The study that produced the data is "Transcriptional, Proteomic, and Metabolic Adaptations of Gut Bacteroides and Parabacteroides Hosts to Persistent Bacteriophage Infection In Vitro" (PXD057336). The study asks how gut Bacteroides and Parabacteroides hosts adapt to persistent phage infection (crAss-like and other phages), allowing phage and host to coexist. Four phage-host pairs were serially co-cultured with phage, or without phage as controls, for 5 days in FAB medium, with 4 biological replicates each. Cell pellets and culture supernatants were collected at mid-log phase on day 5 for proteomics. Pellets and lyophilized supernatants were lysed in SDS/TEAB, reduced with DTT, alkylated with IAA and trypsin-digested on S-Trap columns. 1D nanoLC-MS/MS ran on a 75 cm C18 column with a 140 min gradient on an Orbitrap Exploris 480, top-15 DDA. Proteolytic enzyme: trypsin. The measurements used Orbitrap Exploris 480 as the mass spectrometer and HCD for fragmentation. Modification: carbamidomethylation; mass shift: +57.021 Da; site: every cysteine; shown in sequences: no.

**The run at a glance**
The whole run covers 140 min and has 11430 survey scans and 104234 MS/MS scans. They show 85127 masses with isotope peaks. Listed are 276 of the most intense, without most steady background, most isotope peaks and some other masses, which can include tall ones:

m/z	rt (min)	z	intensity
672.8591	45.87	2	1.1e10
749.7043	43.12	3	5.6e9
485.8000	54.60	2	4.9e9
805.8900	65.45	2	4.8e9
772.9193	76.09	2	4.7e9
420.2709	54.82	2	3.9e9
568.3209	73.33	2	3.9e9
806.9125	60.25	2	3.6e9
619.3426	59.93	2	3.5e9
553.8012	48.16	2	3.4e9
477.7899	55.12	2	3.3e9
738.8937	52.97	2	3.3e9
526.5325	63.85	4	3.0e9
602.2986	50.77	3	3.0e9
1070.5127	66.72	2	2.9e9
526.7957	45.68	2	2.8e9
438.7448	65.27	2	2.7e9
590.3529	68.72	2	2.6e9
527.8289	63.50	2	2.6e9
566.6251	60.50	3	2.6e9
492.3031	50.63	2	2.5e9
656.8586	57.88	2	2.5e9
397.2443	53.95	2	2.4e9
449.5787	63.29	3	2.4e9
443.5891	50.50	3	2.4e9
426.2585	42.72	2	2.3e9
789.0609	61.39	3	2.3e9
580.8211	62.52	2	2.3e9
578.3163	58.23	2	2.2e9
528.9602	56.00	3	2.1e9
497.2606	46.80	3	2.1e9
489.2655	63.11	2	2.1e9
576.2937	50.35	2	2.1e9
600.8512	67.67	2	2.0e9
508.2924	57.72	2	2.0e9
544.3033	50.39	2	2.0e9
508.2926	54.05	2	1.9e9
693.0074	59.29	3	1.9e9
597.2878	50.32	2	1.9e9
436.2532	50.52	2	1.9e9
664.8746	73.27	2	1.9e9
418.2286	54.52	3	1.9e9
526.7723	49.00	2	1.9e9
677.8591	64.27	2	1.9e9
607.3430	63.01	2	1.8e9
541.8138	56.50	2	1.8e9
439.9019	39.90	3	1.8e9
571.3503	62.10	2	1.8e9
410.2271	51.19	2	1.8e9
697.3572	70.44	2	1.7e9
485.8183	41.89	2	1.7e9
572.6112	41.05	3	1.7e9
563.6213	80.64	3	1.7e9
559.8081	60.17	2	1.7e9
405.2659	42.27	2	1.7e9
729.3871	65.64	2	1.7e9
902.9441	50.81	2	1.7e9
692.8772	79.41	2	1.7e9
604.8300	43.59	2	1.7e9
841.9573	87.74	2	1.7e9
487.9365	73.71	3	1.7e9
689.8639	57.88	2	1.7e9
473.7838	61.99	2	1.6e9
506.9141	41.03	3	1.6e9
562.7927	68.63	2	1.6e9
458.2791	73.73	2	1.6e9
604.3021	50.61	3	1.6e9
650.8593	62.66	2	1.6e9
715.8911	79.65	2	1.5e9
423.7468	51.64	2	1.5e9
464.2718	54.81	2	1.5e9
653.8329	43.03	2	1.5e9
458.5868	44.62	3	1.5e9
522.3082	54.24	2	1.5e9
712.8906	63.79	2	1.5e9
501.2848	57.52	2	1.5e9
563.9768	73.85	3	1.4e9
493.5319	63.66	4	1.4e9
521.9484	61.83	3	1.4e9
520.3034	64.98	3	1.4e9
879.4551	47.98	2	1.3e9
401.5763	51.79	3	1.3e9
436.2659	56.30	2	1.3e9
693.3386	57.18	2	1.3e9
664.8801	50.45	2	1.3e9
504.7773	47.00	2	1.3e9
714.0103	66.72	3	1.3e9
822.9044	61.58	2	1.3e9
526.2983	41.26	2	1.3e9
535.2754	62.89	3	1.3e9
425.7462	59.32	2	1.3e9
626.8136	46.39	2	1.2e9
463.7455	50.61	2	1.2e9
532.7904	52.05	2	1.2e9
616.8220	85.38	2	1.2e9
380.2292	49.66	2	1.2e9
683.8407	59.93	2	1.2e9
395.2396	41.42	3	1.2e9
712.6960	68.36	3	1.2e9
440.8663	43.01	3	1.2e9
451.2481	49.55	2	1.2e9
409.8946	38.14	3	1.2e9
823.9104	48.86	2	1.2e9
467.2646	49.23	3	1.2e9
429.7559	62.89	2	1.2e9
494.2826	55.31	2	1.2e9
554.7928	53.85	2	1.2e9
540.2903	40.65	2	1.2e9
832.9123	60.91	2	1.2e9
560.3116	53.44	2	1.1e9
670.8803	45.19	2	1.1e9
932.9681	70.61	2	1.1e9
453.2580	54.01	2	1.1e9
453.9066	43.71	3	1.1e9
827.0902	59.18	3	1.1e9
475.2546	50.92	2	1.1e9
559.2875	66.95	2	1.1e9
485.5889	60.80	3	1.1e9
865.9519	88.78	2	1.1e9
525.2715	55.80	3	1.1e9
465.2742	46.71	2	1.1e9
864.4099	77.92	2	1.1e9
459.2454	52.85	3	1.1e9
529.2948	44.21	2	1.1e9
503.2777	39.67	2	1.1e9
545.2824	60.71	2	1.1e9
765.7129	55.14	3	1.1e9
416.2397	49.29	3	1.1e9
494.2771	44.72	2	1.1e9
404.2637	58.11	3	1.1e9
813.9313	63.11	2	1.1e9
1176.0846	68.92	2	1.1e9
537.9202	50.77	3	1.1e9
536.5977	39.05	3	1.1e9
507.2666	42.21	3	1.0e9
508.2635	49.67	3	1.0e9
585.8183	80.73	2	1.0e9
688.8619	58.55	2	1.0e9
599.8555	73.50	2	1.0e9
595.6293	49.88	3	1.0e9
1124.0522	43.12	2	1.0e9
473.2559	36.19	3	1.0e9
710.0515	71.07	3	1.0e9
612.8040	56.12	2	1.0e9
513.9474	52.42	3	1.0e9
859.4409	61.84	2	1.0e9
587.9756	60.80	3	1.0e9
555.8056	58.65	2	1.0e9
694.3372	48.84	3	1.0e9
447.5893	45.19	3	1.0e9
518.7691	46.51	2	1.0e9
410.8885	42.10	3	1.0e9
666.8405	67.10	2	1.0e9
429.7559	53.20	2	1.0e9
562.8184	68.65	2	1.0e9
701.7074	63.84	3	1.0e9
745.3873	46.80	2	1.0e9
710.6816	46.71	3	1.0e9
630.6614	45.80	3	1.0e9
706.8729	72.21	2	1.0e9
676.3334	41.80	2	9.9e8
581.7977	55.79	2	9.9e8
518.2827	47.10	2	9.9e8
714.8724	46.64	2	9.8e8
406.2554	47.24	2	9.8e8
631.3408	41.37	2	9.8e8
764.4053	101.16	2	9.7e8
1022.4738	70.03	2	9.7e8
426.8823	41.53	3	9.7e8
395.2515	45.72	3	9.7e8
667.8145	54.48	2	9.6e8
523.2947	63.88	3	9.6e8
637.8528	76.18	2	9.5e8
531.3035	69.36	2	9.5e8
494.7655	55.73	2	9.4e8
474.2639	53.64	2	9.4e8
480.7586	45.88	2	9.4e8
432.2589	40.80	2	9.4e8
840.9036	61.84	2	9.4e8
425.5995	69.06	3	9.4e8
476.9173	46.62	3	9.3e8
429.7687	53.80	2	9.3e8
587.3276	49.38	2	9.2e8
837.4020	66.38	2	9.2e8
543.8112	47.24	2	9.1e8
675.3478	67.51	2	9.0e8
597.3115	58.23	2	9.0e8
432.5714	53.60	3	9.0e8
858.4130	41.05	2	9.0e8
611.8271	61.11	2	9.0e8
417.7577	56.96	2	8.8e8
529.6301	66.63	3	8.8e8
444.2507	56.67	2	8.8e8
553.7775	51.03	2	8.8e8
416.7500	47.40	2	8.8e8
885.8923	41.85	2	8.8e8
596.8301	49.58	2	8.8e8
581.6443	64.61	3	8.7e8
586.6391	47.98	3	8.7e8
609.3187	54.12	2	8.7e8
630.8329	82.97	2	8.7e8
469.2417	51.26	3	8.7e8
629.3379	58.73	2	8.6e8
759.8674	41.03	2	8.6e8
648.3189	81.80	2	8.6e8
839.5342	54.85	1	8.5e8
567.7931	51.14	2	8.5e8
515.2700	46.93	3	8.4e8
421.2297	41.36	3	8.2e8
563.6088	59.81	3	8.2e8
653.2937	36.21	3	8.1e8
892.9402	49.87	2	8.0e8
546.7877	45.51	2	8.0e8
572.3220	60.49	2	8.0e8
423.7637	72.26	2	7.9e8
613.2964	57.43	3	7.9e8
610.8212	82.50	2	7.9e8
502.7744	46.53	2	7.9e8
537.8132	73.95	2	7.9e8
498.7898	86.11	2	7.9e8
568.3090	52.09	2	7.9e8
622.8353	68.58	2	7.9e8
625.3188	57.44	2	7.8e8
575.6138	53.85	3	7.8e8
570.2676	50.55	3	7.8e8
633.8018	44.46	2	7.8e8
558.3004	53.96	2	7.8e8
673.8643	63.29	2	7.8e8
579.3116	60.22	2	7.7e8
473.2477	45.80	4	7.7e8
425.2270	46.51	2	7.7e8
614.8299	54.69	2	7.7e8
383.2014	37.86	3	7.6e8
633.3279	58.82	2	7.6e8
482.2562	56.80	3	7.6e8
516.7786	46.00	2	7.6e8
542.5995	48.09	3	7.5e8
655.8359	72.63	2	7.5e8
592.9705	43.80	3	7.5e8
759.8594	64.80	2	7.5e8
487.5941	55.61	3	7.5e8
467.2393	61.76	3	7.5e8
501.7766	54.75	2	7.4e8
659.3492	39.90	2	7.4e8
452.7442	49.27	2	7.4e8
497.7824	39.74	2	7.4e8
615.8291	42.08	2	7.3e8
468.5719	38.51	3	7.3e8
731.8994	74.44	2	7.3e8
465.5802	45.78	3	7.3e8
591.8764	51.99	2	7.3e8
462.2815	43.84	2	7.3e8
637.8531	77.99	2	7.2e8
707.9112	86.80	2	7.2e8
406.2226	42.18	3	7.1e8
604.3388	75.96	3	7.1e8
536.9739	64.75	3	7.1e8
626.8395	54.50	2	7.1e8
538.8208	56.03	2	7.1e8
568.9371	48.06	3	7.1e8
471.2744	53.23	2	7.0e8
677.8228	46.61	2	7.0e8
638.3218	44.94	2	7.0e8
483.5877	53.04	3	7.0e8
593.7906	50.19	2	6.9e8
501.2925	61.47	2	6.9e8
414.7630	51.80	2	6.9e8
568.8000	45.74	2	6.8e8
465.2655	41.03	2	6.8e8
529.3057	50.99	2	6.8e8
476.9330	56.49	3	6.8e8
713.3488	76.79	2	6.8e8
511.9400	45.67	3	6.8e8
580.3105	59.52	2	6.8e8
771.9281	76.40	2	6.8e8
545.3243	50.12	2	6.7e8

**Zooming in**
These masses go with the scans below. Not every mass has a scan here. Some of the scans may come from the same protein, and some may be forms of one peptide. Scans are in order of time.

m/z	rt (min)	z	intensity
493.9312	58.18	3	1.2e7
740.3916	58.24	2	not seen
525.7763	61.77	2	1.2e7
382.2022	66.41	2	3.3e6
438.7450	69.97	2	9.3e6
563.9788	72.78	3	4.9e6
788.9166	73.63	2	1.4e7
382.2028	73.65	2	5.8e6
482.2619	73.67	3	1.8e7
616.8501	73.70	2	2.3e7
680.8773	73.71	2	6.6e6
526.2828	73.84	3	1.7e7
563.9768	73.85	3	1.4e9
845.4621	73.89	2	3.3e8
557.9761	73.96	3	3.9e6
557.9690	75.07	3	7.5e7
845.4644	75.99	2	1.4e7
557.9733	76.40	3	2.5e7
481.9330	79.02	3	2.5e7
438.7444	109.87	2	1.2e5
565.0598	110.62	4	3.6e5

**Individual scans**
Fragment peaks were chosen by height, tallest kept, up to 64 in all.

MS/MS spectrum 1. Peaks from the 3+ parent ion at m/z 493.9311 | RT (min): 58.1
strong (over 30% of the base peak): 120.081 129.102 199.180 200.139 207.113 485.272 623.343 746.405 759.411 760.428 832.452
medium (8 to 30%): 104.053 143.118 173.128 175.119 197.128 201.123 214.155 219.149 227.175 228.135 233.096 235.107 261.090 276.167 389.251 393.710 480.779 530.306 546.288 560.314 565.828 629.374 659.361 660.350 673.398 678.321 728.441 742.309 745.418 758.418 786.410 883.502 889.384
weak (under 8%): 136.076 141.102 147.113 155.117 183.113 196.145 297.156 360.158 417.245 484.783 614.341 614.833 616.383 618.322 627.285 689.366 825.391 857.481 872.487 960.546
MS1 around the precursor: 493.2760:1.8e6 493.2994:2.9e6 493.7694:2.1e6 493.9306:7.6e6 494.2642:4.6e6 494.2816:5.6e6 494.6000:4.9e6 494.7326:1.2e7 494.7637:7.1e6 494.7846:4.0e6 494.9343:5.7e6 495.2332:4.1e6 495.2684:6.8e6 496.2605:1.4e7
Peaks accounted for: 175.12 y1 +R, 276.17 y2 +T, 389.25 y3 +I, 616.38 y5 +NI, 745.42 y6 +E, 832.45 y7 +S, 960.55 y8 +K, 480.78 y8 2+, 565.83 y10 2+ +GL, 623.34 y11 2+ +D, 235.11 b2 +SF, 614.34 y11-H2O 2+, 614.83 y11-NH3 2+, 207.11 a2, 120.08 imm F
Plausible peptides:
#1 SFDGLKSENIITR: 99%

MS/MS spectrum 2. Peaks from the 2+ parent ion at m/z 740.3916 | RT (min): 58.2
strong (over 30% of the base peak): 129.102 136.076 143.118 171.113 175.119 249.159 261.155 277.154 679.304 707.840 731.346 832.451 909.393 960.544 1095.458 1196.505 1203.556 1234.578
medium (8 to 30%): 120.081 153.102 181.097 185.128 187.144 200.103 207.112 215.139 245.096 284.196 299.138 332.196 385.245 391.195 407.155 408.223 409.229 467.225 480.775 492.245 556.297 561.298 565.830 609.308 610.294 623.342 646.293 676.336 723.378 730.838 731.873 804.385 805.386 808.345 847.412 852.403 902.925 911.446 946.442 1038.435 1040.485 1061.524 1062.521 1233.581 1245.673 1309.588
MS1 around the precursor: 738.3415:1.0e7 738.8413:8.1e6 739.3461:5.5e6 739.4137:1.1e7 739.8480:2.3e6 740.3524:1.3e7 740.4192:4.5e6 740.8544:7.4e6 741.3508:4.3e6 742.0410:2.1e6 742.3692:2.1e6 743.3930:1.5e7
The same neutral mass as scan 1, in a different charge state and at about the same time. Shared peaks include scan 1's y1, y7, y8, y8 2+, y10 2+ and y11 2+.
Peaks accounted for: 175.12 y1 +R, 832.45 y7, 960.54 y8 +K, 480.78 y8 2+, 565.83 y10 2+ +GL, 1245.67 y11 +D, 623.34 y11 2+, 407.16 b4, 207.11 a2, 731.87 precursor-NH3 2+, 120.08 imm F
Plausible peptides:
#1 SFDGLKSENIITR: 99%

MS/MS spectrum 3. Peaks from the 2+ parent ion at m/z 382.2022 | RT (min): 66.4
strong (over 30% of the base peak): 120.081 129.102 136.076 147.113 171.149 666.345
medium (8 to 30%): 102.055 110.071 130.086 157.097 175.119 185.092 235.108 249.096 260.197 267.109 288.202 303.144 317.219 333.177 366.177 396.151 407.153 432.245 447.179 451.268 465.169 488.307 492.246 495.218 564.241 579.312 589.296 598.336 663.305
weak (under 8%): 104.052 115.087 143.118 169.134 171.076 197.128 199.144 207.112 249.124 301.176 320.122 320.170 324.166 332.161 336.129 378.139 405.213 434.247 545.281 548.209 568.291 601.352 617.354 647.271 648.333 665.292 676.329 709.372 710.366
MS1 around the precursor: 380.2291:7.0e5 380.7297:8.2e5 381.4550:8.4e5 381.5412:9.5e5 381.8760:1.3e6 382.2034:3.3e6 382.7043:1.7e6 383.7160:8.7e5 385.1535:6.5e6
Peaks accounted for: 147.11 y1 +K, 260.20 y2 +L, 317.22 y3 +G, 432.25 y4 +D, 579.31 y5 +F, 666.35 y6 +S, 185.09 b2 +PS, 332.16 b3 +F, 129.10 y1-H2O, 130.09 y1-NH3, 648.33 y6-H2O, 157.10 a2, 207.11 int. SF-CO, 235.11 int. SF, 320.12 int. FDG, 407.15 int. SFDG, 120.08 imm F
Plausible peptides:
#1 PSFDGLK: 99%

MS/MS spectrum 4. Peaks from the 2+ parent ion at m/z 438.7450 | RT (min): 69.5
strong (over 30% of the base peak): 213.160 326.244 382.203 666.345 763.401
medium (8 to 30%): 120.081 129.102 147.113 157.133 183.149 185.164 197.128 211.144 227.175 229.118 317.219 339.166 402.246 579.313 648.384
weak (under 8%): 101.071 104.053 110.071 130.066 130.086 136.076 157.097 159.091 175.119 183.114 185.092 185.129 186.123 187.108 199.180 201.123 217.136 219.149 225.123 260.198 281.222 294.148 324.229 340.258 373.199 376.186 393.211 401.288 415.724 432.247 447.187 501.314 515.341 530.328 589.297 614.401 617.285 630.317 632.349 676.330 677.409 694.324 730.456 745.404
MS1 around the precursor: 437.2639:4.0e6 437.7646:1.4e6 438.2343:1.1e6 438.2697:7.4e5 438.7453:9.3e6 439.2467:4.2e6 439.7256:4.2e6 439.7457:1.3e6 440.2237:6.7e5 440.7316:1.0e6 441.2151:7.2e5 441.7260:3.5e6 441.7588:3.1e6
Relative to scan 3, this peptide measures about 113.09 Da heavier. Shared peaks include that scan's y1, y2, y3, y4, y5 and y6.
Peaks accounted for: 147.11 y1 +K, 260.20 y2 +L, 317.22 y3 +G, 432.25 y4 +D, 579.31 y5 +F, 666.35 y6 +S, 763.40 y7 +P, 382.20 y7 2+, 211.14 b2 +LP, 129.10 y1-H2O, 130.09 y1-NH3, 373.20 y7-H2O 2+, 183.15 a2, 157.10 int. PS-CO, 185.09 int. PS, 447.19 int. PSFD, 120.08 imm F
Plausible peptides:
#1 LPSFDGLK: 99%

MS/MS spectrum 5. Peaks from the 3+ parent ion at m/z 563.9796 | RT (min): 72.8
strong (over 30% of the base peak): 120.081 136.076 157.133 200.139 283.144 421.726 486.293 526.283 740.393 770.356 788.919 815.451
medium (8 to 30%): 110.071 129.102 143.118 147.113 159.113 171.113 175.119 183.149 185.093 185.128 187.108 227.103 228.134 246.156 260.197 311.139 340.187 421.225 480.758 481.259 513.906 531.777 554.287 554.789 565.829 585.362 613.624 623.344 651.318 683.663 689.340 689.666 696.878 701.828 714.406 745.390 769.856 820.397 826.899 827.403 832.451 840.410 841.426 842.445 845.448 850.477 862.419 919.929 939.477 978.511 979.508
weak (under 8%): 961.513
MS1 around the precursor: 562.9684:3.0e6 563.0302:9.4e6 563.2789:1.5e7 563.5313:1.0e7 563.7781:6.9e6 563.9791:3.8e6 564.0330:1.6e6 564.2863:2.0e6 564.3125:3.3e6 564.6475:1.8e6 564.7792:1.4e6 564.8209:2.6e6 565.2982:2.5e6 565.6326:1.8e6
Compared with scan 1, the neutral mass is about 210.15 Da heavier. Shared peaks include scan 1's y1, y7, y10 2+ and y11 2+.
Peaks accounted for: 175.12 y1 +R, 832.45 y7, 565.83 y10 2+ +GLK, 623.34 y11 2+ +D, 696.88 y12 2+ +F, 740.39 y13 2+ +S, 788.92 y14 2+ +P, 526.28 y14 3+, 421.23 b8-NH3 2+, 183.15 a2, 120.08 imm F
Plausible peptides:
#1 LPSFDGLKSENIITR: 99%

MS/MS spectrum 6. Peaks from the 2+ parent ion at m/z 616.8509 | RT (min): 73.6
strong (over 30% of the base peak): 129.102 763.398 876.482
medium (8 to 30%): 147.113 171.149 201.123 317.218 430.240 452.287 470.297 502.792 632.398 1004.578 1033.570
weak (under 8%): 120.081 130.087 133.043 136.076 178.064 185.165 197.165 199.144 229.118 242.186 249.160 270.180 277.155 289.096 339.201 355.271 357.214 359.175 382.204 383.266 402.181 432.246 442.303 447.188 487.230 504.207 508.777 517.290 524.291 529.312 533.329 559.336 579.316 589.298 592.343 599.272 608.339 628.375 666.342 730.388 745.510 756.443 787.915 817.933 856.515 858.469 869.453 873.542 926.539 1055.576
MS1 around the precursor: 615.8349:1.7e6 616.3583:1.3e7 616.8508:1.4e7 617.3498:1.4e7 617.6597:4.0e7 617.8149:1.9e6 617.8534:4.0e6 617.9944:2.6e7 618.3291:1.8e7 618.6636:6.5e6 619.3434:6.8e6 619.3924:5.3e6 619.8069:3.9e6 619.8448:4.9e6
Relative to scan 4, this peptide measures about 356.21 Da heavier. Recurring here: scan 4's y1, y3, y4, y5, y6, y7 and y7 2+.
Peaks accounted for: 147.11 y1 +K, 317.22 y3 +GL, 432.25 y4 +D, 579.32 y5 +F, 666.34 y6 +S, 763.40 y7 +P, 382.20 y7 2+, 876.48 y8 +L, 1004.58 y9 +K, 502.79 y9 2+, 559.34 y10 2+ +I, 229.12 b2 +DI, 357.21 b3 +K, 470.30 b4 +L, 129.10 y1-H2O, 130.09 y1-NH3, 242.19 y2-H2O, 858.47 y8-H2O, 339.20 b3-H2O, 452.29 b4-H2O, 201.12 a2, 442.30 a4, 608.34 precursor-NH3 2+, 355.27 int. IKL, 447.19 int. PSFD, 504.21 int. PSFDG, 120.08 imm F
Plausible peptides:
#1 DIKLPSFDGLK: 99%

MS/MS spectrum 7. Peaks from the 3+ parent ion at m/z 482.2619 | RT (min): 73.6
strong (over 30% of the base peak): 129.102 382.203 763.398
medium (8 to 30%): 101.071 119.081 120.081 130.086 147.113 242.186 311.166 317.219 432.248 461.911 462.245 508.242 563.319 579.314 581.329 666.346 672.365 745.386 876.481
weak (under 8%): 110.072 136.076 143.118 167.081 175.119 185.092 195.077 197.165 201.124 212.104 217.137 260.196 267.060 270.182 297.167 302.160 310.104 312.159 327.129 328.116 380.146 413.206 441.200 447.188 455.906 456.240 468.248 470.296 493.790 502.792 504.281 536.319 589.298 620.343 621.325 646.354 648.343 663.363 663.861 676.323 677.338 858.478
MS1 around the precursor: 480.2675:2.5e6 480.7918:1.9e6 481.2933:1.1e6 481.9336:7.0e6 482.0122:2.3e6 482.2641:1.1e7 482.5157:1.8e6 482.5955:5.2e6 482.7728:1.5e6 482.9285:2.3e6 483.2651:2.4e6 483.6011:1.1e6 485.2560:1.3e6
Compared with scan 6, this peptide measures about 212.08 Da heavier. The two peak together, so the shorter may have broken off the longer in the ion source. Shared peaks include scan 6's y3, y4, y5, y6, y7, y7 2+, y8 and y9 2+. Shifted by that mass: scan 6's b2 to 441.20 (b4 here).
Peaks accounted for: 147.11 y1 +K, 260.20 y2 +L, 317.22 y3 +G, 432.25 y4 +D, 579.31 y5 +F, 666.35 y6 +S, 763.40 y7 +P, 382.20 y7 2+, 876.48 y8 +L, 502.79 y9 2+ +K, 672.37 y12 2+ +Q(-17.03)DI, 328.12 b3 +TQ(-17.03)D, 441.20 b4 +I, 129.10 y1-H2O, 130.09 y1-NH3, 242.19 y2-H2O, 745.39 y7-H2O, 858.48 y8-H2O, 493.79 y9-H2O 2+, 663.36 y12-H2O 2+, 195.08 b2-H2O, 310.10 b3-H2O, 185.09 a2, 413.21 a4, 447.19 int. PSFD, 468.25 int. Q(-17.03)DIK, 470.30 int. DIKL, 120.08 imm F, 663.86 y12-H2O 2+ M+1
Plausible peptides:
#1 TQ(-17.03)DIKLPSFDGLK: 70%
#2 another sequence or form: 30%

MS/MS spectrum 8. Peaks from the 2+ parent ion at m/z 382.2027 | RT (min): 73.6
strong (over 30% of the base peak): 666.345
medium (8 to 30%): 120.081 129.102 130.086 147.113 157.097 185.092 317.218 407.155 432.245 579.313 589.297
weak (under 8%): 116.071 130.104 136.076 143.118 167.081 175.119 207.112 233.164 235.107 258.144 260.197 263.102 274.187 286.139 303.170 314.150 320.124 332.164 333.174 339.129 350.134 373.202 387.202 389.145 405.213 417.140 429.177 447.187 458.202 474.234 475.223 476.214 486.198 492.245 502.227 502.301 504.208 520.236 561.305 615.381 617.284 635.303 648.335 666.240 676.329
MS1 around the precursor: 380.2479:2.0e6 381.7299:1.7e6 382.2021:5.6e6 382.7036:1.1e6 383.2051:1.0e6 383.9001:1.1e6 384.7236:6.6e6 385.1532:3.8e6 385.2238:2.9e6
Same precursor as scan 3, but 7 min later. Shared peaks include that scan's b2, b3, y1, y2, y3, y4, y5 and y6.
Peaks accounted for: 147.11 y1 +K, 260.20 y2 +L, 317.22 y3 +G, 432.25 y4 +D, 579.31 y5 +F, 666.35 y6 +S, 185.09 b2 +PS, 332.16 b3 +F, 447.19 b4 +D, 504.21 b5 +G, 129.10 y1-H2O, 130.09 y1-NH3, 561.31 y5-H2O, 648.34 y6-H2O, 167.08 b2-H2O, 314.15 b3-H2O, 429.18 b4-H2O, 486.20 b5-H2O, 157.10 a2, 476.21 a5, 207.11 int. SF-CO, 235.11 int. SF, 263.10 int. FD, 286.14 int. DGL, 320.12 int. FDG, 350.13 int. SFD, 407.16 int. SFDG, 120.08 imm F, 130.10 y1-H2O M+1
Plausible peptides:
#1 PSFDGLK: 99%

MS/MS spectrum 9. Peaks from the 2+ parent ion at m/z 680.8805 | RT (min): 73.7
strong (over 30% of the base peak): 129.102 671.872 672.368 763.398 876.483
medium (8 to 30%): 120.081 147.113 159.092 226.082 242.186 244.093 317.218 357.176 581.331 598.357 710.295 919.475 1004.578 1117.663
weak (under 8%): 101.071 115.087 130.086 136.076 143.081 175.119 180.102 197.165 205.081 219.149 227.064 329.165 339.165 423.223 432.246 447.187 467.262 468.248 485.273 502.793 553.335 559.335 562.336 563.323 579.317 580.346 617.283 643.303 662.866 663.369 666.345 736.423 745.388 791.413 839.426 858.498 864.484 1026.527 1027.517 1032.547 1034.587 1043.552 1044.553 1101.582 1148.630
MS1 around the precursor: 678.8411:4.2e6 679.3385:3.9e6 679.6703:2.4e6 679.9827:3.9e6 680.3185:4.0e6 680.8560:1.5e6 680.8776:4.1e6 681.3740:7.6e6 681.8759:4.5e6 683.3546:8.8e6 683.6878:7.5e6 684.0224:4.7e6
Compared with scan 6, this peptide measures about 128.06 Da heavier. The two peak together, so the shorter may have broken off the longer in the ion source. The peaks in common include scan 6's y4, y5, y6, y7, y8, y9, y9 2+ and y10 2+. Shifted by that mass: scan 6's b2 to 357.18 (b3 here), b3 to 485.27 (b4 here), b4 to 598.36 (b5 here).
Peaks accounted for: 147.11 y1 +K, 317.22 y3 +GL, 432.25 y4 +D, 579.32 y5 +F, 666.35 y6 +S, 763.40 y7 +P, 876.48 y8 +L, 1004.58 y9 +K, 502.79 y9 2+, 1117.66 y10 +I, 559.34 y10 2+, 244.09 b2 +QD, 357.18 b3 +I, 485.27 b4 +K, 598.36 b5 +L, 129.10 y1-H2O, 130.09 y1-NH3, 242.19 y2-H2O, 745.39 y7-H2O, 226.08 b2-H2O, 227.06 b2-NH3, 339.17 b3-H2O, 467.26 b4-H2O, 468.25 b4-NH3, 580.35 b5-H2O, 581.33 b5-NH3, 1026.53 b9-H2O, 1027.52 b9-NH3, 101.07 a1, 671.87 precursor-H2O 2+, 672.37 precursor-NH3 2+, 447.19 int. PSFD, 120.08 imm F
Plausible peptides:
#1 QDIKLPSFDGLK: 99%

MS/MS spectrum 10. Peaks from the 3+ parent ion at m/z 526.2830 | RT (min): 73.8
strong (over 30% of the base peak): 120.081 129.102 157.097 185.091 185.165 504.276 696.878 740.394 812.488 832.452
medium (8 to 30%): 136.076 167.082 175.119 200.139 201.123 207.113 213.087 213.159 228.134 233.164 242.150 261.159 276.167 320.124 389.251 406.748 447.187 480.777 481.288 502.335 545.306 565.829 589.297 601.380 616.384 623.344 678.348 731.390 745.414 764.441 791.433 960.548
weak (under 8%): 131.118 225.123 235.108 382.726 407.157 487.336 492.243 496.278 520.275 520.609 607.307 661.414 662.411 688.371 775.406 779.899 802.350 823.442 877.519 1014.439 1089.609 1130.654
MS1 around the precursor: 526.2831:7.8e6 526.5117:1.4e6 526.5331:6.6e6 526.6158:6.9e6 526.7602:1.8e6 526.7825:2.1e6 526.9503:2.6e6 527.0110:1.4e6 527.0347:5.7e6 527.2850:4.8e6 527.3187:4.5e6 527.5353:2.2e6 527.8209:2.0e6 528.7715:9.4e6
Relative to scan 1, this peptide measures about 97.06 Da heavier. The peaks in common include scan 1's y3, y5, y6, y7, y8, y8 2+, y10 2+ and y11 2+.
Peaks accounted for: 175.12 y1 +R, 276.17 y2 +T, 389.25 y3 +I, 502.34 y4 +I, 616.38 y5 +N, 745.41 y6 +E, 832.45 y7 +S, 960.55 y8 +K, 480.78 y8 2+, 1130.65 y10 +GL, 565.83 y10 2+, 623.34 y11 2+ +D, 696.88 y12 2+ +F, 740.39 y13 2+ +S, 185.09 b2 +PS, 447.19 b4 +FD, 688.37 y12-NH3 2+, 731.39 y13-H2O 2+, 167.08 b2-H2O, 157.10 a2, 520.28 precursor-H2O 3+, 520.61 precursor-NH3 3+, 200.14 int. NI-CO, 207.11 int. SF-CO, 228.13 int. NI, 235.11 int. SF, 320.12 int. FDG, 407.16 int. SFDG, 120.08 imm F
Plausible peptides:
#1 PSFDGLKSENIITR: 99%

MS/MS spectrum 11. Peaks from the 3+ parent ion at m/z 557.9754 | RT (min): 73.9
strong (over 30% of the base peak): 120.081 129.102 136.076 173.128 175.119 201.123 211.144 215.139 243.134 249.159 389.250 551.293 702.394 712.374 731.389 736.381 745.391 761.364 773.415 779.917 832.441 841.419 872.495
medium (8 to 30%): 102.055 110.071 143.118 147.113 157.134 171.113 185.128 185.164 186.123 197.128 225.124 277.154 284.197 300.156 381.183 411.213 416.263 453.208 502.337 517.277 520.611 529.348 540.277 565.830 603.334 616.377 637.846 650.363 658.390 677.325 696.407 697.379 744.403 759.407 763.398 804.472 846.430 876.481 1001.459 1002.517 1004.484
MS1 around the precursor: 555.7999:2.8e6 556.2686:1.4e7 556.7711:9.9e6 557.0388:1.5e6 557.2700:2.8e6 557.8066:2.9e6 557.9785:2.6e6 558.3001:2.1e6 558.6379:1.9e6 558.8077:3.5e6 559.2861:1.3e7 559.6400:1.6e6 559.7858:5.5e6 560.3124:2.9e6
Peaks accounted for: 175.12 y1 +R, 389.25 y3 +IT, 502.34 y4 +I, 616.38 y5 +N, 565.83 y10 2+, 731.39 y13 2+ +SFD(-18.01), 779.92 y14 2+ +P, 211.14 b2 +LP, 186.12 y3-H2O 2+, 102.06 imm E, 120.08 imm F
Plausible peptides:
#1 LPSFD(-18.01)GLKSENIITR: 50%
#2 LPS(-18.01)FDGLKSENIITR: 25%
#3 another sequence or form: 25%
The doubt is over which residue is modified.

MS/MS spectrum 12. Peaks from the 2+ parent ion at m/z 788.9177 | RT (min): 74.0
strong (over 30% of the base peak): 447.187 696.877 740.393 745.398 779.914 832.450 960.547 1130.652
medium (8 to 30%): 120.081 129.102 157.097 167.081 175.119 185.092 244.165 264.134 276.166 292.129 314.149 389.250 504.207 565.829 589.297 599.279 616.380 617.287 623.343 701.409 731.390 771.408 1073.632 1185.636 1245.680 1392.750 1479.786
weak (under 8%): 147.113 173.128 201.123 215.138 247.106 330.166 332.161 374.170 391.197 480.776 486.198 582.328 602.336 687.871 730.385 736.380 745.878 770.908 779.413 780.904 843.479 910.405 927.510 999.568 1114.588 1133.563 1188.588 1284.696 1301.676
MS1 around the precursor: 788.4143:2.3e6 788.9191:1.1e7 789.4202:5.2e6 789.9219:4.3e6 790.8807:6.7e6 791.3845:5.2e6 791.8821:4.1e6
Same neutral mass as scan 10, in a different charge state and at about the same time. The peaks in common include scan 10's y7, y8, y8 2+, y10, y10 2+, y11 2+, y12 2+ and y13 2+.
Peaks accounted for: 175.12 y1 +R, 276.17 y2 +T, 389.25 y3 +I, 616.38 y5 +NI, 832.45 y7 +SE, 960.55 y8 +K, 480.78 y8 2+, 1073.63 y9 +L, 1130.65 y10 +G, 565.83 y10 2+, 1245.68 y11 +D, 623.34 y11 2+, 1392.75 y12 +F, 696.88 y12 2+, 1479.79 y13 +S, 740.39 y13 2+, 185.09 b2 +PS, 332.16 b3 +F, 447.19 b4 +D, 504.21 b5 +G, 617.29 b6 +L, 1188.59 b11, 1301.68 b12 +I, 687.87 y12-H2O 2+, 731.39 y13-H2O 2+, 167.08 b2-H2O, 314.15 b3-H2O, 486.20 b5-H2O, 599.28 b6-H2O, 157.10 a2, 589.30 a6, 779.91 precursor-H2O 2+, 215.14 int. IT, 120.08 imm F
Plausible peptides:
#1 PSFDGLKSENIITR: 99%

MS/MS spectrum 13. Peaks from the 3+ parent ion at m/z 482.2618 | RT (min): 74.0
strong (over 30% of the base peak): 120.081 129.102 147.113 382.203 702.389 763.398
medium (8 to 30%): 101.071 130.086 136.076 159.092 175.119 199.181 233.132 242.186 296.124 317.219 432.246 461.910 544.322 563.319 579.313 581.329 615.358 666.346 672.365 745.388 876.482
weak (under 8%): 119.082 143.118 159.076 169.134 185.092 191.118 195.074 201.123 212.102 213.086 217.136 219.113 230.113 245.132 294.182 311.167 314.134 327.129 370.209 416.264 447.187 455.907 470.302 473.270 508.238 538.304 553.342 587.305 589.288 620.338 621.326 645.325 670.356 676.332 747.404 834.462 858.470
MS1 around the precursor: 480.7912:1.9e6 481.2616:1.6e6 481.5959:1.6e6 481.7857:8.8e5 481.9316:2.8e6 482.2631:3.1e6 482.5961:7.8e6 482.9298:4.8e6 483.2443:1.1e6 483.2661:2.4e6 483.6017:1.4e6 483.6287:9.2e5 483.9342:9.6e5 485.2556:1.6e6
Peaks accounted for: 147.11 y1 +K, 317.22 y3 +GL, 432.25 y4 +D, 579.31 y5 +F, 666.35 y6 +S, 763.40 y7 +P, 382.20 y7 2+, 876.48 y8 +L, 672.37 y12 2+, 213.09 b2 +TQ(-17.03), 129.10 y1-H2O, 130.09 y1-NH3, 242.19 y2-H2O, 745.39 y7-H2O, 858.47 y8-H2O, 195.07 b2-H2O, 185.09 a2, 447.19 int. PSFD, 120.08 imm F
Plausible peptides:
#1 TQ(-17.03)DIKLPSFDGLK: 30%
#2 another sequence or form: 70%

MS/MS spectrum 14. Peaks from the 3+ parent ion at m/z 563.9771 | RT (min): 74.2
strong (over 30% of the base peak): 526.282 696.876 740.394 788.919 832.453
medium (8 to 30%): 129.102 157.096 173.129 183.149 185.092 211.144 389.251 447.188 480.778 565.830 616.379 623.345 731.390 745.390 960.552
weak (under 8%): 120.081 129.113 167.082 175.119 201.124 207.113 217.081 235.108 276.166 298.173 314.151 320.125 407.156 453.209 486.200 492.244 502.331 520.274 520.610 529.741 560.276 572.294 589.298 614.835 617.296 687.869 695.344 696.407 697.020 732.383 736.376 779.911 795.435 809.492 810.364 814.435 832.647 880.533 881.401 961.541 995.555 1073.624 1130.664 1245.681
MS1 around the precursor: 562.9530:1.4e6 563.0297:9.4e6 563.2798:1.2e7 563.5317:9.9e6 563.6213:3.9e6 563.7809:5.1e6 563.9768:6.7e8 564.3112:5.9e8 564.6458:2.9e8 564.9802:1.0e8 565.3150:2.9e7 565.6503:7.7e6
The same precursor as scan 5. Shared peaks include that scan's y1, y7, y10 2+, y11 2+, y12 2+, y13 2+, y14 2+ and y14 3+.
Peaks accounted for: 175.12 y1 +R, 276.17 y2 +T, 389.25 y3 +I, 502.33 y4 +I, 616.38 y5 +N, 832.45 y7 +SE, 960.55 y8 +K, 480.78 y8 2+, 1073.62 y9 +L, 1130.66 y10 +G, 565.83 y10 2+, 1245.68 y11 +D, 623.35 y11 2+, 696.88 y12 2+ +F, 740.39 y13 2+ +S, 788.92 y14 2+ +P, 526.28 y14 3+, 211.14 b2 +LP, 298.17 b3 +S, 560.28 b5 +FD, 617.30 b6 +G, 814.44 y7-H2O, 614.84 y11-NH3 2+, 687.87 y12-H2O 2+, 731.39 y13-H2O 2+, 779.91 y14-H2O 2+, 183.15 a2, 589.30 a6, 157.10 int. PS-CO, 167.08 int. PS-H2O, 185.09 int. PS, 207.11 int. SF-CO, 217.08 int. SE, 235.11 int. SF, 320.13 int. FDG, 407.16 int. SFDG, 447.19 int. PSFD, 120.08 imm F, 129.11 imm R
Plausible peptides:
#1 LPSFDGLKSENIITR: 99%

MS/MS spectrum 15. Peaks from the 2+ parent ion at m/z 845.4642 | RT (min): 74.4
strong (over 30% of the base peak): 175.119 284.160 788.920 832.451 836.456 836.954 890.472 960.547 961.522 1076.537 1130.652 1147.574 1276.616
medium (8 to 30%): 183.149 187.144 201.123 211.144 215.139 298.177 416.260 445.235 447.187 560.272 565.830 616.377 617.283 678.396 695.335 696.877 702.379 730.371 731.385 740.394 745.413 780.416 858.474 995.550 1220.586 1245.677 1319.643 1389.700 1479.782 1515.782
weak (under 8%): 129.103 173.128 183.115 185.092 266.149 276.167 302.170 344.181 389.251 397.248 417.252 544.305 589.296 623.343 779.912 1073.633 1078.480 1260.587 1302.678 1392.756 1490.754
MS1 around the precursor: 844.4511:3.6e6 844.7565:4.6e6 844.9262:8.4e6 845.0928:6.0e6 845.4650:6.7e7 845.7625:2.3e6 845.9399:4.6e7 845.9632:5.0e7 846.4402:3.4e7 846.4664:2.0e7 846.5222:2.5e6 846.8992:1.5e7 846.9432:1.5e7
The same neutral mass as scan 5, at another charge, but 2 min later. Recurring here: scan 5's y1, y7, y10 2+, y11 2+, y12 2+, y13 2+ and y14 2+.
Peaks accounted for: 175.12 y1 +R, 276.17 y2 +T, 389.25 y3 +I, 616.38 y5 +NI, 745.41 y6 +E, 832.45 y7 +S, 960.55 y8 +K, 1073.63 y9 +L, 1130.65 y10 +G, 565.83 y10 2+, 1245.68 y11 +D, 623.34 y11 2+, 1392.76 y12 +F, 696.88 y12 2+, 1479.78 y13 +S, 740.39 y13 2+, 788.92 y14 2+ +P, 211.14 b2 +LP, 298.18 b3 +S, 560.27 b5 +FD, 730.37 b7 +GL, 858.47 b8 +K, 731.39 y13-H2O 2+, 779.91 y14-H2O 2+, 183.15 a2, 702.38 a7, 836.46 precursor-H2O 2+, 836.95 precursor-NH3 2+, 185.09 int. PS, 187.14 int. IT-CO, 215.14 int. IT, 447.19 int. PSFD, 780.42 y14-H2O 2+ M+1
Plausible peptides:
#1 LPSFDGLKSENIITR: 99%

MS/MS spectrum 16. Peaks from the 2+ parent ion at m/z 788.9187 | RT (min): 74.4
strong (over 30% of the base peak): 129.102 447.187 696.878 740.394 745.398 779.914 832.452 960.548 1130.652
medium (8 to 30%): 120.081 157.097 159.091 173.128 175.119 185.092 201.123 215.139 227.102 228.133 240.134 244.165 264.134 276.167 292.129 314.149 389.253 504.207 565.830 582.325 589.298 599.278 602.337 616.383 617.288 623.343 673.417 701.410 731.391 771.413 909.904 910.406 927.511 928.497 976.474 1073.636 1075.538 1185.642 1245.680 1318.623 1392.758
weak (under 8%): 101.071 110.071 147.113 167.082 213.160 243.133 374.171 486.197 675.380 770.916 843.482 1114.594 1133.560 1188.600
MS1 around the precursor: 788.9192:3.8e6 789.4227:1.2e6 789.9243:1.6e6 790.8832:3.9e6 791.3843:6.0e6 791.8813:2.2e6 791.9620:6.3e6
Same precursor as scan 12 and at about the same time. Recurring here: scan 12's y9, y10, y10 2+, y11, y11 2+, y12, y12 2+ and y13 2+.
Peaks accounted for: 175.12 y1 +R, 276.17 y2 +T, 389.25 y3 +I, 616.38 y5 +NI, 832.45 y7 +SE, 960.55 y8 +K, 1073.64 y9 +L, 1130.65 y10 +G, 565.83 y10 2+, 1245.68 y11 +D, 623.34 y11 2+, 1392.76 y12 +F, 696.88 y12 2+, 740.39 y13 2+ +S, 185.09 b2 +PS, 447.19 b4 +FD, 504.21 b5 +G, 617.29 b6 +L, 1188.60 b11, 731.39 y13-H2O 2+, 167.08 b2-H2O, 314.15 b3-H2O, 486.20 b5-H2O, 599.28 b6-H2O, 157.10 a2, 589.30 a6, 779.91 precursor-H2O 2+, 215.14 int. IT, 228.13 int. NI, 120.08 imm F
Plausible peptides:
#1 PSFDGLKSENIITR: 99%

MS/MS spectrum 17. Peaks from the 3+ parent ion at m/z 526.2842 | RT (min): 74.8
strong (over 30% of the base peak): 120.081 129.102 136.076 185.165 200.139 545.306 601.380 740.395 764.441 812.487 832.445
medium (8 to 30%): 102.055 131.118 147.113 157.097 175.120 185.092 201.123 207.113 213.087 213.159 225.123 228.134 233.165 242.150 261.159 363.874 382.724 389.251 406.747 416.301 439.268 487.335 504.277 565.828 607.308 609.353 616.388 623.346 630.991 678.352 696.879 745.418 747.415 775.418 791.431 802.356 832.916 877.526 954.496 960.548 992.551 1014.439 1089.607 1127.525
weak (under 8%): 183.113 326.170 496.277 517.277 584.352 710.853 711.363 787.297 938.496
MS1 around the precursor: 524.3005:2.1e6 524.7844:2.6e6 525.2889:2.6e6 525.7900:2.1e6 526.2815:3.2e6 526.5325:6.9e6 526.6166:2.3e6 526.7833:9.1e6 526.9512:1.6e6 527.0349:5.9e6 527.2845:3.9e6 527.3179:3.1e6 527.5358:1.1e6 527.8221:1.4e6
Same precursor as scan 10. The peaks in common include scan 10's y5, y6, y7, y8, y10 2+, y11 2+, y12 2+ and y13 2+.
Peaks accounted for: 175.12 y1 +R, 389.25 y3 +IT, 616.39 y5 +NI, 745.42 y6 +E, 832.45 y7 +S, 960.55 y8 +K, 565.83 y10 2+ +GL, 623.35 y11 2+ +D, 696.88 y12 2+ +F, 740.40 y13 2+ +S, 185.09 b2 +PS, 157.10 a2, 102.06 imm E, 120.08 imm F
Plausible peptides:
#1 PSFDGLKSENIITR: 99%

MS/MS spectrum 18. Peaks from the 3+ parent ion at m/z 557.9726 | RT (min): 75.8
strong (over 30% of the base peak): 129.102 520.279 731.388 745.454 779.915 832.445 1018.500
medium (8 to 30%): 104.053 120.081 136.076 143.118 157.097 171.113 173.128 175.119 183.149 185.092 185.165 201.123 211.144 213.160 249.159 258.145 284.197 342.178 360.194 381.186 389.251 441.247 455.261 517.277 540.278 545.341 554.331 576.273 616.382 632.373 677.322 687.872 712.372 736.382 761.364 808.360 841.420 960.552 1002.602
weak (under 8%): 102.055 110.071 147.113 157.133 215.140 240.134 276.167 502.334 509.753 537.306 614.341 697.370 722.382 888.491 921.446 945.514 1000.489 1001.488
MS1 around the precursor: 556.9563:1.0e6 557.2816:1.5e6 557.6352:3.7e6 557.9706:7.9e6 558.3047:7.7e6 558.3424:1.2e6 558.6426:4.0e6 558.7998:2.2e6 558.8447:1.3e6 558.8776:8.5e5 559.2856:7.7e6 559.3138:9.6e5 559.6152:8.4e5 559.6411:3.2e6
Against scan 14, the neutral mass is about 18.01 Da lighter. Shared peaks include that scan's b2, y1, y2, y3, y4, y5, y7 and y8. Shifted by that mass, divided by the ion's charge: scan 14's y11 2+ to 614.34, y12 2+ to 687.87, y13 2+ to 731.39, y14 2+ to 779.92, y14 3+ to 520.28.
Peaks accounted for: 175.12 y1 +R, 276.17 y2 +T, 389.25 y3 +I, 502.33 y4 +I, 616.38 y5 +N, 832.45 y7 +SE, 960.55 y8 +K, 614.34 y11 2+ +D(-18.01)GL, 687.87 y12 2+ +F, 731.39 y13 2+ +S, 779.92 y14 2+ +P, 520.28 y14 3+, 211.14 b2 +LP, 712.37 b7, 722.38 y13-H2O 2+, 183.15 a2, 102.06 imm E, 120.08 imm F
Plausible peptides:
#1 LPSFD(-18.01)GLKSENIITR: 85%
#2 IVAGNVVPLMTSEGQR with an M+1 precursor: 5%
Different peptides fit this precursor.

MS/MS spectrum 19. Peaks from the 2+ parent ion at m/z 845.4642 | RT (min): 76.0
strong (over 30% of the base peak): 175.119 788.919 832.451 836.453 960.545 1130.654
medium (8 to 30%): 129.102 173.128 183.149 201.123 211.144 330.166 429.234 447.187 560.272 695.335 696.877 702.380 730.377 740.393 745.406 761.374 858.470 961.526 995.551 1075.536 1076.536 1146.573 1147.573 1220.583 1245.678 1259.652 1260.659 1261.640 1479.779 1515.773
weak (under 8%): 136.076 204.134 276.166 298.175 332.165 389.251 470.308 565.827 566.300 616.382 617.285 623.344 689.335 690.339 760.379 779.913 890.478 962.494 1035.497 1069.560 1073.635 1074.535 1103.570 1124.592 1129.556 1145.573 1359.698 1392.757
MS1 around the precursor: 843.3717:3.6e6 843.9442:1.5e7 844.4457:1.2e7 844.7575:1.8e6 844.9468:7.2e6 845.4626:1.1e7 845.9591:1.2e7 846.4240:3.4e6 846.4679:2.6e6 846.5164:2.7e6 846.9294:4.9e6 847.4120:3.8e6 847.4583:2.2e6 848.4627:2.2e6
Same precursor as scan 15, but 2 min later. Shared peaks include scan 15's y10 2+, y11, y11 2+, y12, y12 2+, y13, y13 2+ and y14 2+.
Peaks accounted for: 175.12 y1 +R, 276.17 y2 +T, 389.25 y3 +I, 616.38 y5 +NI, 832.45 y7 +SE, 960.55 y8 +K, 1073.64 y9 +L, 1130.65 y10 +G, 565.83 y10 2+, 1245.68 y11 +D, 623.34 y11 2+, 1392.76 y12 +F, 696.88 y12 2+, 1479.78 y13 +S, 740.39 y13 2+, 788.92 y14 2+ +P, 211.14 b2 +LP, 298.18 b3 +S, 560.27 b5 +FD, 730.38 b7 +GL, 858.47 b8 +K, 1074.54 b10 +SE, 779.91 y14-H2O 2+, 183.15 a2, 702.38 a7, 836.45 precursor-H2O 2+, 447.19 int. PSFD
Plausible peptides:
#1 LPSFDGLKSENIITR: 99%
Another precursor seems to contribute: SLEVIANSLAGFNHSK, 2+, precursor 843.94. Ions: 201.12 b2, 330.17 b3, 429.23 b4, 689.34 y6, 1145.57 y11

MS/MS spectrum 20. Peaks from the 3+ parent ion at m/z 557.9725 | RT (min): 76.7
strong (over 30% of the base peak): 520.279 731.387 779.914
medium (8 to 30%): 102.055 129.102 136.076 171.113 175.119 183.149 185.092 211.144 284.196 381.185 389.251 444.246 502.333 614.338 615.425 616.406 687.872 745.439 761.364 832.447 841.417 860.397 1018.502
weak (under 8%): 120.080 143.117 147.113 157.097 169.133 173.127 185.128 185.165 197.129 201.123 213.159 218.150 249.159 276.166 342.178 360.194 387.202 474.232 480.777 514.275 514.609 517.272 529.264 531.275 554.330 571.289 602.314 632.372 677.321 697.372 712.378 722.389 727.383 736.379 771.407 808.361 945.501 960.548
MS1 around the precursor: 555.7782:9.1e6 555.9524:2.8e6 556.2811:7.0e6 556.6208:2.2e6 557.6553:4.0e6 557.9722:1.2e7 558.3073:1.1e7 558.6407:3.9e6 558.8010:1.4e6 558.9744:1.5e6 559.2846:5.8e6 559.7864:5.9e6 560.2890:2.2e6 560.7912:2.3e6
The same precursor as scan 18. Recurring here: that scan's y4, y7, y8, y11 2+, y12 2+, y13 2+, y14 2+ and y14 3+.
Peaks accounted for: 175.12 y1 +R, 276.17 y2 +T, 389.25 y3 +I, 502.33 y4 +I, 832.45 y7 +SEN, 960.55 y8 +K, 480.78 y8 2+, 614.34 y11 2+ +D(-18.01)GL, 687.87 y12 2+ +F, 731.39 y13 2+ +S, 779.91 y14 2+ +P, 520.28 y14 3+, 211.14 b2 +LP, 722.39 y13-H2O 2+, 771.41 y14-NH3 2+, 183.15 a2, 143.12 int. GL-CO, 157.10 int. PS-CO, 171.11 int. GL, 185.09 int. PS, 102.06 imm E, 120.08 imm F
Plausible peptides:
#1 LPSFD(-18.01)GLKSENIITR: 85%
#2 another sequence or form: 15%

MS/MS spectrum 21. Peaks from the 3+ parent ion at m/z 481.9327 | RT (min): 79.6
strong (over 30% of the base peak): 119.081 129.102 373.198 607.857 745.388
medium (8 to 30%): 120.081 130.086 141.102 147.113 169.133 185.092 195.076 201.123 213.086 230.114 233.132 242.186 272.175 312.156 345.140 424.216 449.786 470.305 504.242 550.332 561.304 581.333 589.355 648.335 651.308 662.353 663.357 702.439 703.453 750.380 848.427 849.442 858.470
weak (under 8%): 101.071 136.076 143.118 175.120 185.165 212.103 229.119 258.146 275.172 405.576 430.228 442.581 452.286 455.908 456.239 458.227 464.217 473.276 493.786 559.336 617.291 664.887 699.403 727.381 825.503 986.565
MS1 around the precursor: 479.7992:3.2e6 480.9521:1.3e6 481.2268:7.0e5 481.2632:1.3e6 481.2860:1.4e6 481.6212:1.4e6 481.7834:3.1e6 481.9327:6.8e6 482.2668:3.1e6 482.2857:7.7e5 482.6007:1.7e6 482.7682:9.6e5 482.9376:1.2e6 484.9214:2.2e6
Peaks accounted for: 147.11 y1 +K, 561.30 y5, 648.34 y6 +S, 745.39 y7 +P, 373.20 y7 2+, 858.47 y8 +L, 986.57 y9 +K, 493.79 y9 2+, 550.33 y10 2+ +I, 230.11 b2 +TQ, 345.14 b3 +D, 458.23 b4 +I, 699.40 b6 +KL, 129.10 y1-H2O, 130.09 y1-NH3, 242.19 y2-H2O, 727.38 y7-H2O, 663.36 y12-NH3 2+, 212.10 b2-H2O, 213.09 b2-NH3, 430.23 a4, 101.07 imm Q, 120.08 imm F
Plausible peptides:
#1 TQDIKLPSFD(-18.01)GLK: 80%
#2 another sequence or form: 20%

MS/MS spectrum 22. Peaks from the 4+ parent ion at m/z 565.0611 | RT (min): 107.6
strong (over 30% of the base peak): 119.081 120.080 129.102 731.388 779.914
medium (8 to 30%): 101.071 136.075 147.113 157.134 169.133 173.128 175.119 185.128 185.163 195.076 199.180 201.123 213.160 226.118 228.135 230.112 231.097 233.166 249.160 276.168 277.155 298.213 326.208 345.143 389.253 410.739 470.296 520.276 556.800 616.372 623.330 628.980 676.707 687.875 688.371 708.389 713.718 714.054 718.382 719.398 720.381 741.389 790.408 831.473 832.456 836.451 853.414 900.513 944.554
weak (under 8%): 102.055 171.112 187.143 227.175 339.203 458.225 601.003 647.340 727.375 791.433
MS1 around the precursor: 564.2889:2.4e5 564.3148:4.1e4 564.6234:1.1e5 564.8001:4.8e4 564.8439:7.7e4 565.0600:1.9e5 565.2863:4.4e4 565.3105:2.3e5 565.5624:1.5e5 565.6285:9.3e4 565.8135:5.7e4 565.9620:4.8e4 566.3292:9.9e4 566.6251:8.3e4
Against scan 18, the neutral mass is about 585.32 Da heavier. Recurring here: scan 18's y2, y3, y5, y7, y12 2+, y13 2+, y14 2+ and y14 3+.
Peaks accounted for: 175.12 y1 +R, 276.17 y2 +T, 389.25 y3 +I, 616.37 y5 +NI, 832.46 y7 +SE, 687.88 y12 2+, 731.39 y13 2+ +S, 779.91 y14 2+ +P, 520.28 y14 3+, 836.45 y15 2+ +L, 900.51 y16 2+ +K, 676.71 y18 3+ +DI, 719.40 y19 3+ +Q, 230.11 b2 +TQ, 345.14 b3 +D, 458.23 b4 +I, 470.30 int. DIKL, 101.07 imm Q, 102.06 imm E, 120.08 imm F, 688.37 y12 2+ M+1
Plausible peptides:
#1 TQDIKLPSFD(-18.01)GLKSENIITR: 80%
#2 another sequence or form: 20%

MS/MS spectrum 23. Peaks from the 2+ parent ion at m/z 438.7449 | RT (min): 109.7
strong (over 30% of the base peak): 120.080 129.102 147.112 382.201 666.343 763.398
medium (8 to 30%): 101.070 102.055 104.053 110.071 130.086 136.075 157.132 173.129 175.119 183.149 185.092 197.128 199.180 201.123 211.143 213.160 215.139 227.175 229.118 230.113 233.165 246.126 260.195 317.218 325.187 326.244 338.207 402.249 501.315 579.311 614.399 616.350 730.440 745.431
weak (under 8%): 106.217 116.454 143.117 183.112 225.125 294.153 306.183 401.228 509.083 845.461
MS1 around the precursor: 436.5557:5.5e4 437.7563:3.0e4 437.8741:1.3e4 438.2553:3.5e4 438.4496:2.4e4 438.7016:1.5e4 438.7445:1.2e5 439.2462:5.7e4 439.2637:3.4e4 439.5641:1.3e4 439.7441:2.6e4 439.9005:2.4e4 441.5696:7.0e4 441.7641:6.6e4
The same precursor as scan 4, but 40 min later. The peaks in common include that scan's b2, y1, y2, y3, y5, y6, y7 and y7 2+.
Peaks accounted for: 147.11 y1 +K, 260.20 y2 +L, 317.22 y3 +G, 579.31 y5 +FD, 666.34 y6 +S, 763.40 y7 +P, 382.20 y7 2+, 211.14 b2 +LP, 129.10 y1-H2O, 130.09 y1-NH3, 183.15 a2, 185.09 int. PS, 120.08 imm F
Plausible peptides:
#1 LPSFDGLK: 99%

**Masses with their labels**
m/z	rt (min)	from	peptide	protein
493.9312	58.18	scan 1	SFDGLKSENIITR	Cell surface protein (A0AAQ0LIL2)
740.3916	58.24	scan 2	SFDGLKSENIITR	Cell surface protein (A0AAQ0LIL2)
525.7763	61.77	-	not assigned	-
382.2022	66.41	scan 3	PSFDGLK	Cell surface protein (A0AAQ0LIL2)
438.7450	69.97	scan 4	LPSFDGLK	Cell surface protein (A0AAQ0LIL2)
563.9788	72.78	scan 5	LPSFDGLKSENIITR	Cell surface protein (A0AAQ0LIL2)
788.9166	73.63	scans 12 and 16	PSFDGLKSENIITR	Cell surface protein (A0AAQ0LIL2)
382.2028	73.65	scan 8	PSFDGLK	Cell surface protein (A0AAQ0LIL2)
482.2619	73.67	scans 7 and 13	TQ(-17.03)DIKLPSFDGLK (uncertain)	Cell surface protein (A0AAQ0LIL2), if the peptide is right
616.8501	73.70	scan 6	DIKLPSFDGLK	Cell surface protein (A0AAQ0LIL2)
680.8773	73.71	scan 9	QDIKLPSFDGLK	Cell surface protein (A0AAQ0LIL2)
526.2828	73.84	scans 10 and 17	PSFDGLKSENIITR	Cell surface protein (A0AAQ0LIL2)
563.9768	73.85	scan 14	LPSFDGLKSENIITR	Cell surface protein (A0AAQ0LIL2)
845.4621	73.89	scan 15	LPSFDGLKSENIITR	Cell surface protein (A0AAQ0LIL2)
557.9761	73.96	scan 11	LPSFD(-18.01)GLKSENIITR (only a guess)	Cell surface protein (A0AAQ0LIL2), if the peptide is right
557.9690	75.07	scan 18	LPSFD(-18.01)GLKSENIITR	Cell surface protein (A0AAQ0LIL2)
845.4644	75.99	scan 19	LPSFDGLKSENIITR	Cell surface protein (A0AAQ0LIL2)
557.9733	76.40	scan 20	LPSFD(-18.01)GLKSENIITR	Cell surface protein (A0AAQ0LIL2)
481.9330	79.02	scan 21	TQDIKLPSFD(-18.01)GLK (uncertain)	Cell surface protein (A0AAQ0LIL2), if the peptide is right
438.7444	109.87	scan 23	LPSFDGLK	Cell surface protein (A0AAQ0LIL2)
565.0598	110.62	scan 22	TQDIKLPSFD(-18.01)GLKSENIITR (uncertain)	Cell surface protein (A0AAQ0LIL2), if the peptide is right

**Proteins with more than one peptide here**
- Scans 1, 2, 3, 4, 5, 6, 8, 9, 10, 12, 14, 15, 16, 17, 18, 19, 20 and 23: 7 peptides of Cell surface protein (DWX27_23740, A0AAQ0LIL2, Bacteroides intestinalis). These scans cover residues 245-263 of its 1050 residues. Scans 7, 11, 13, 21 and 22 may belong here too.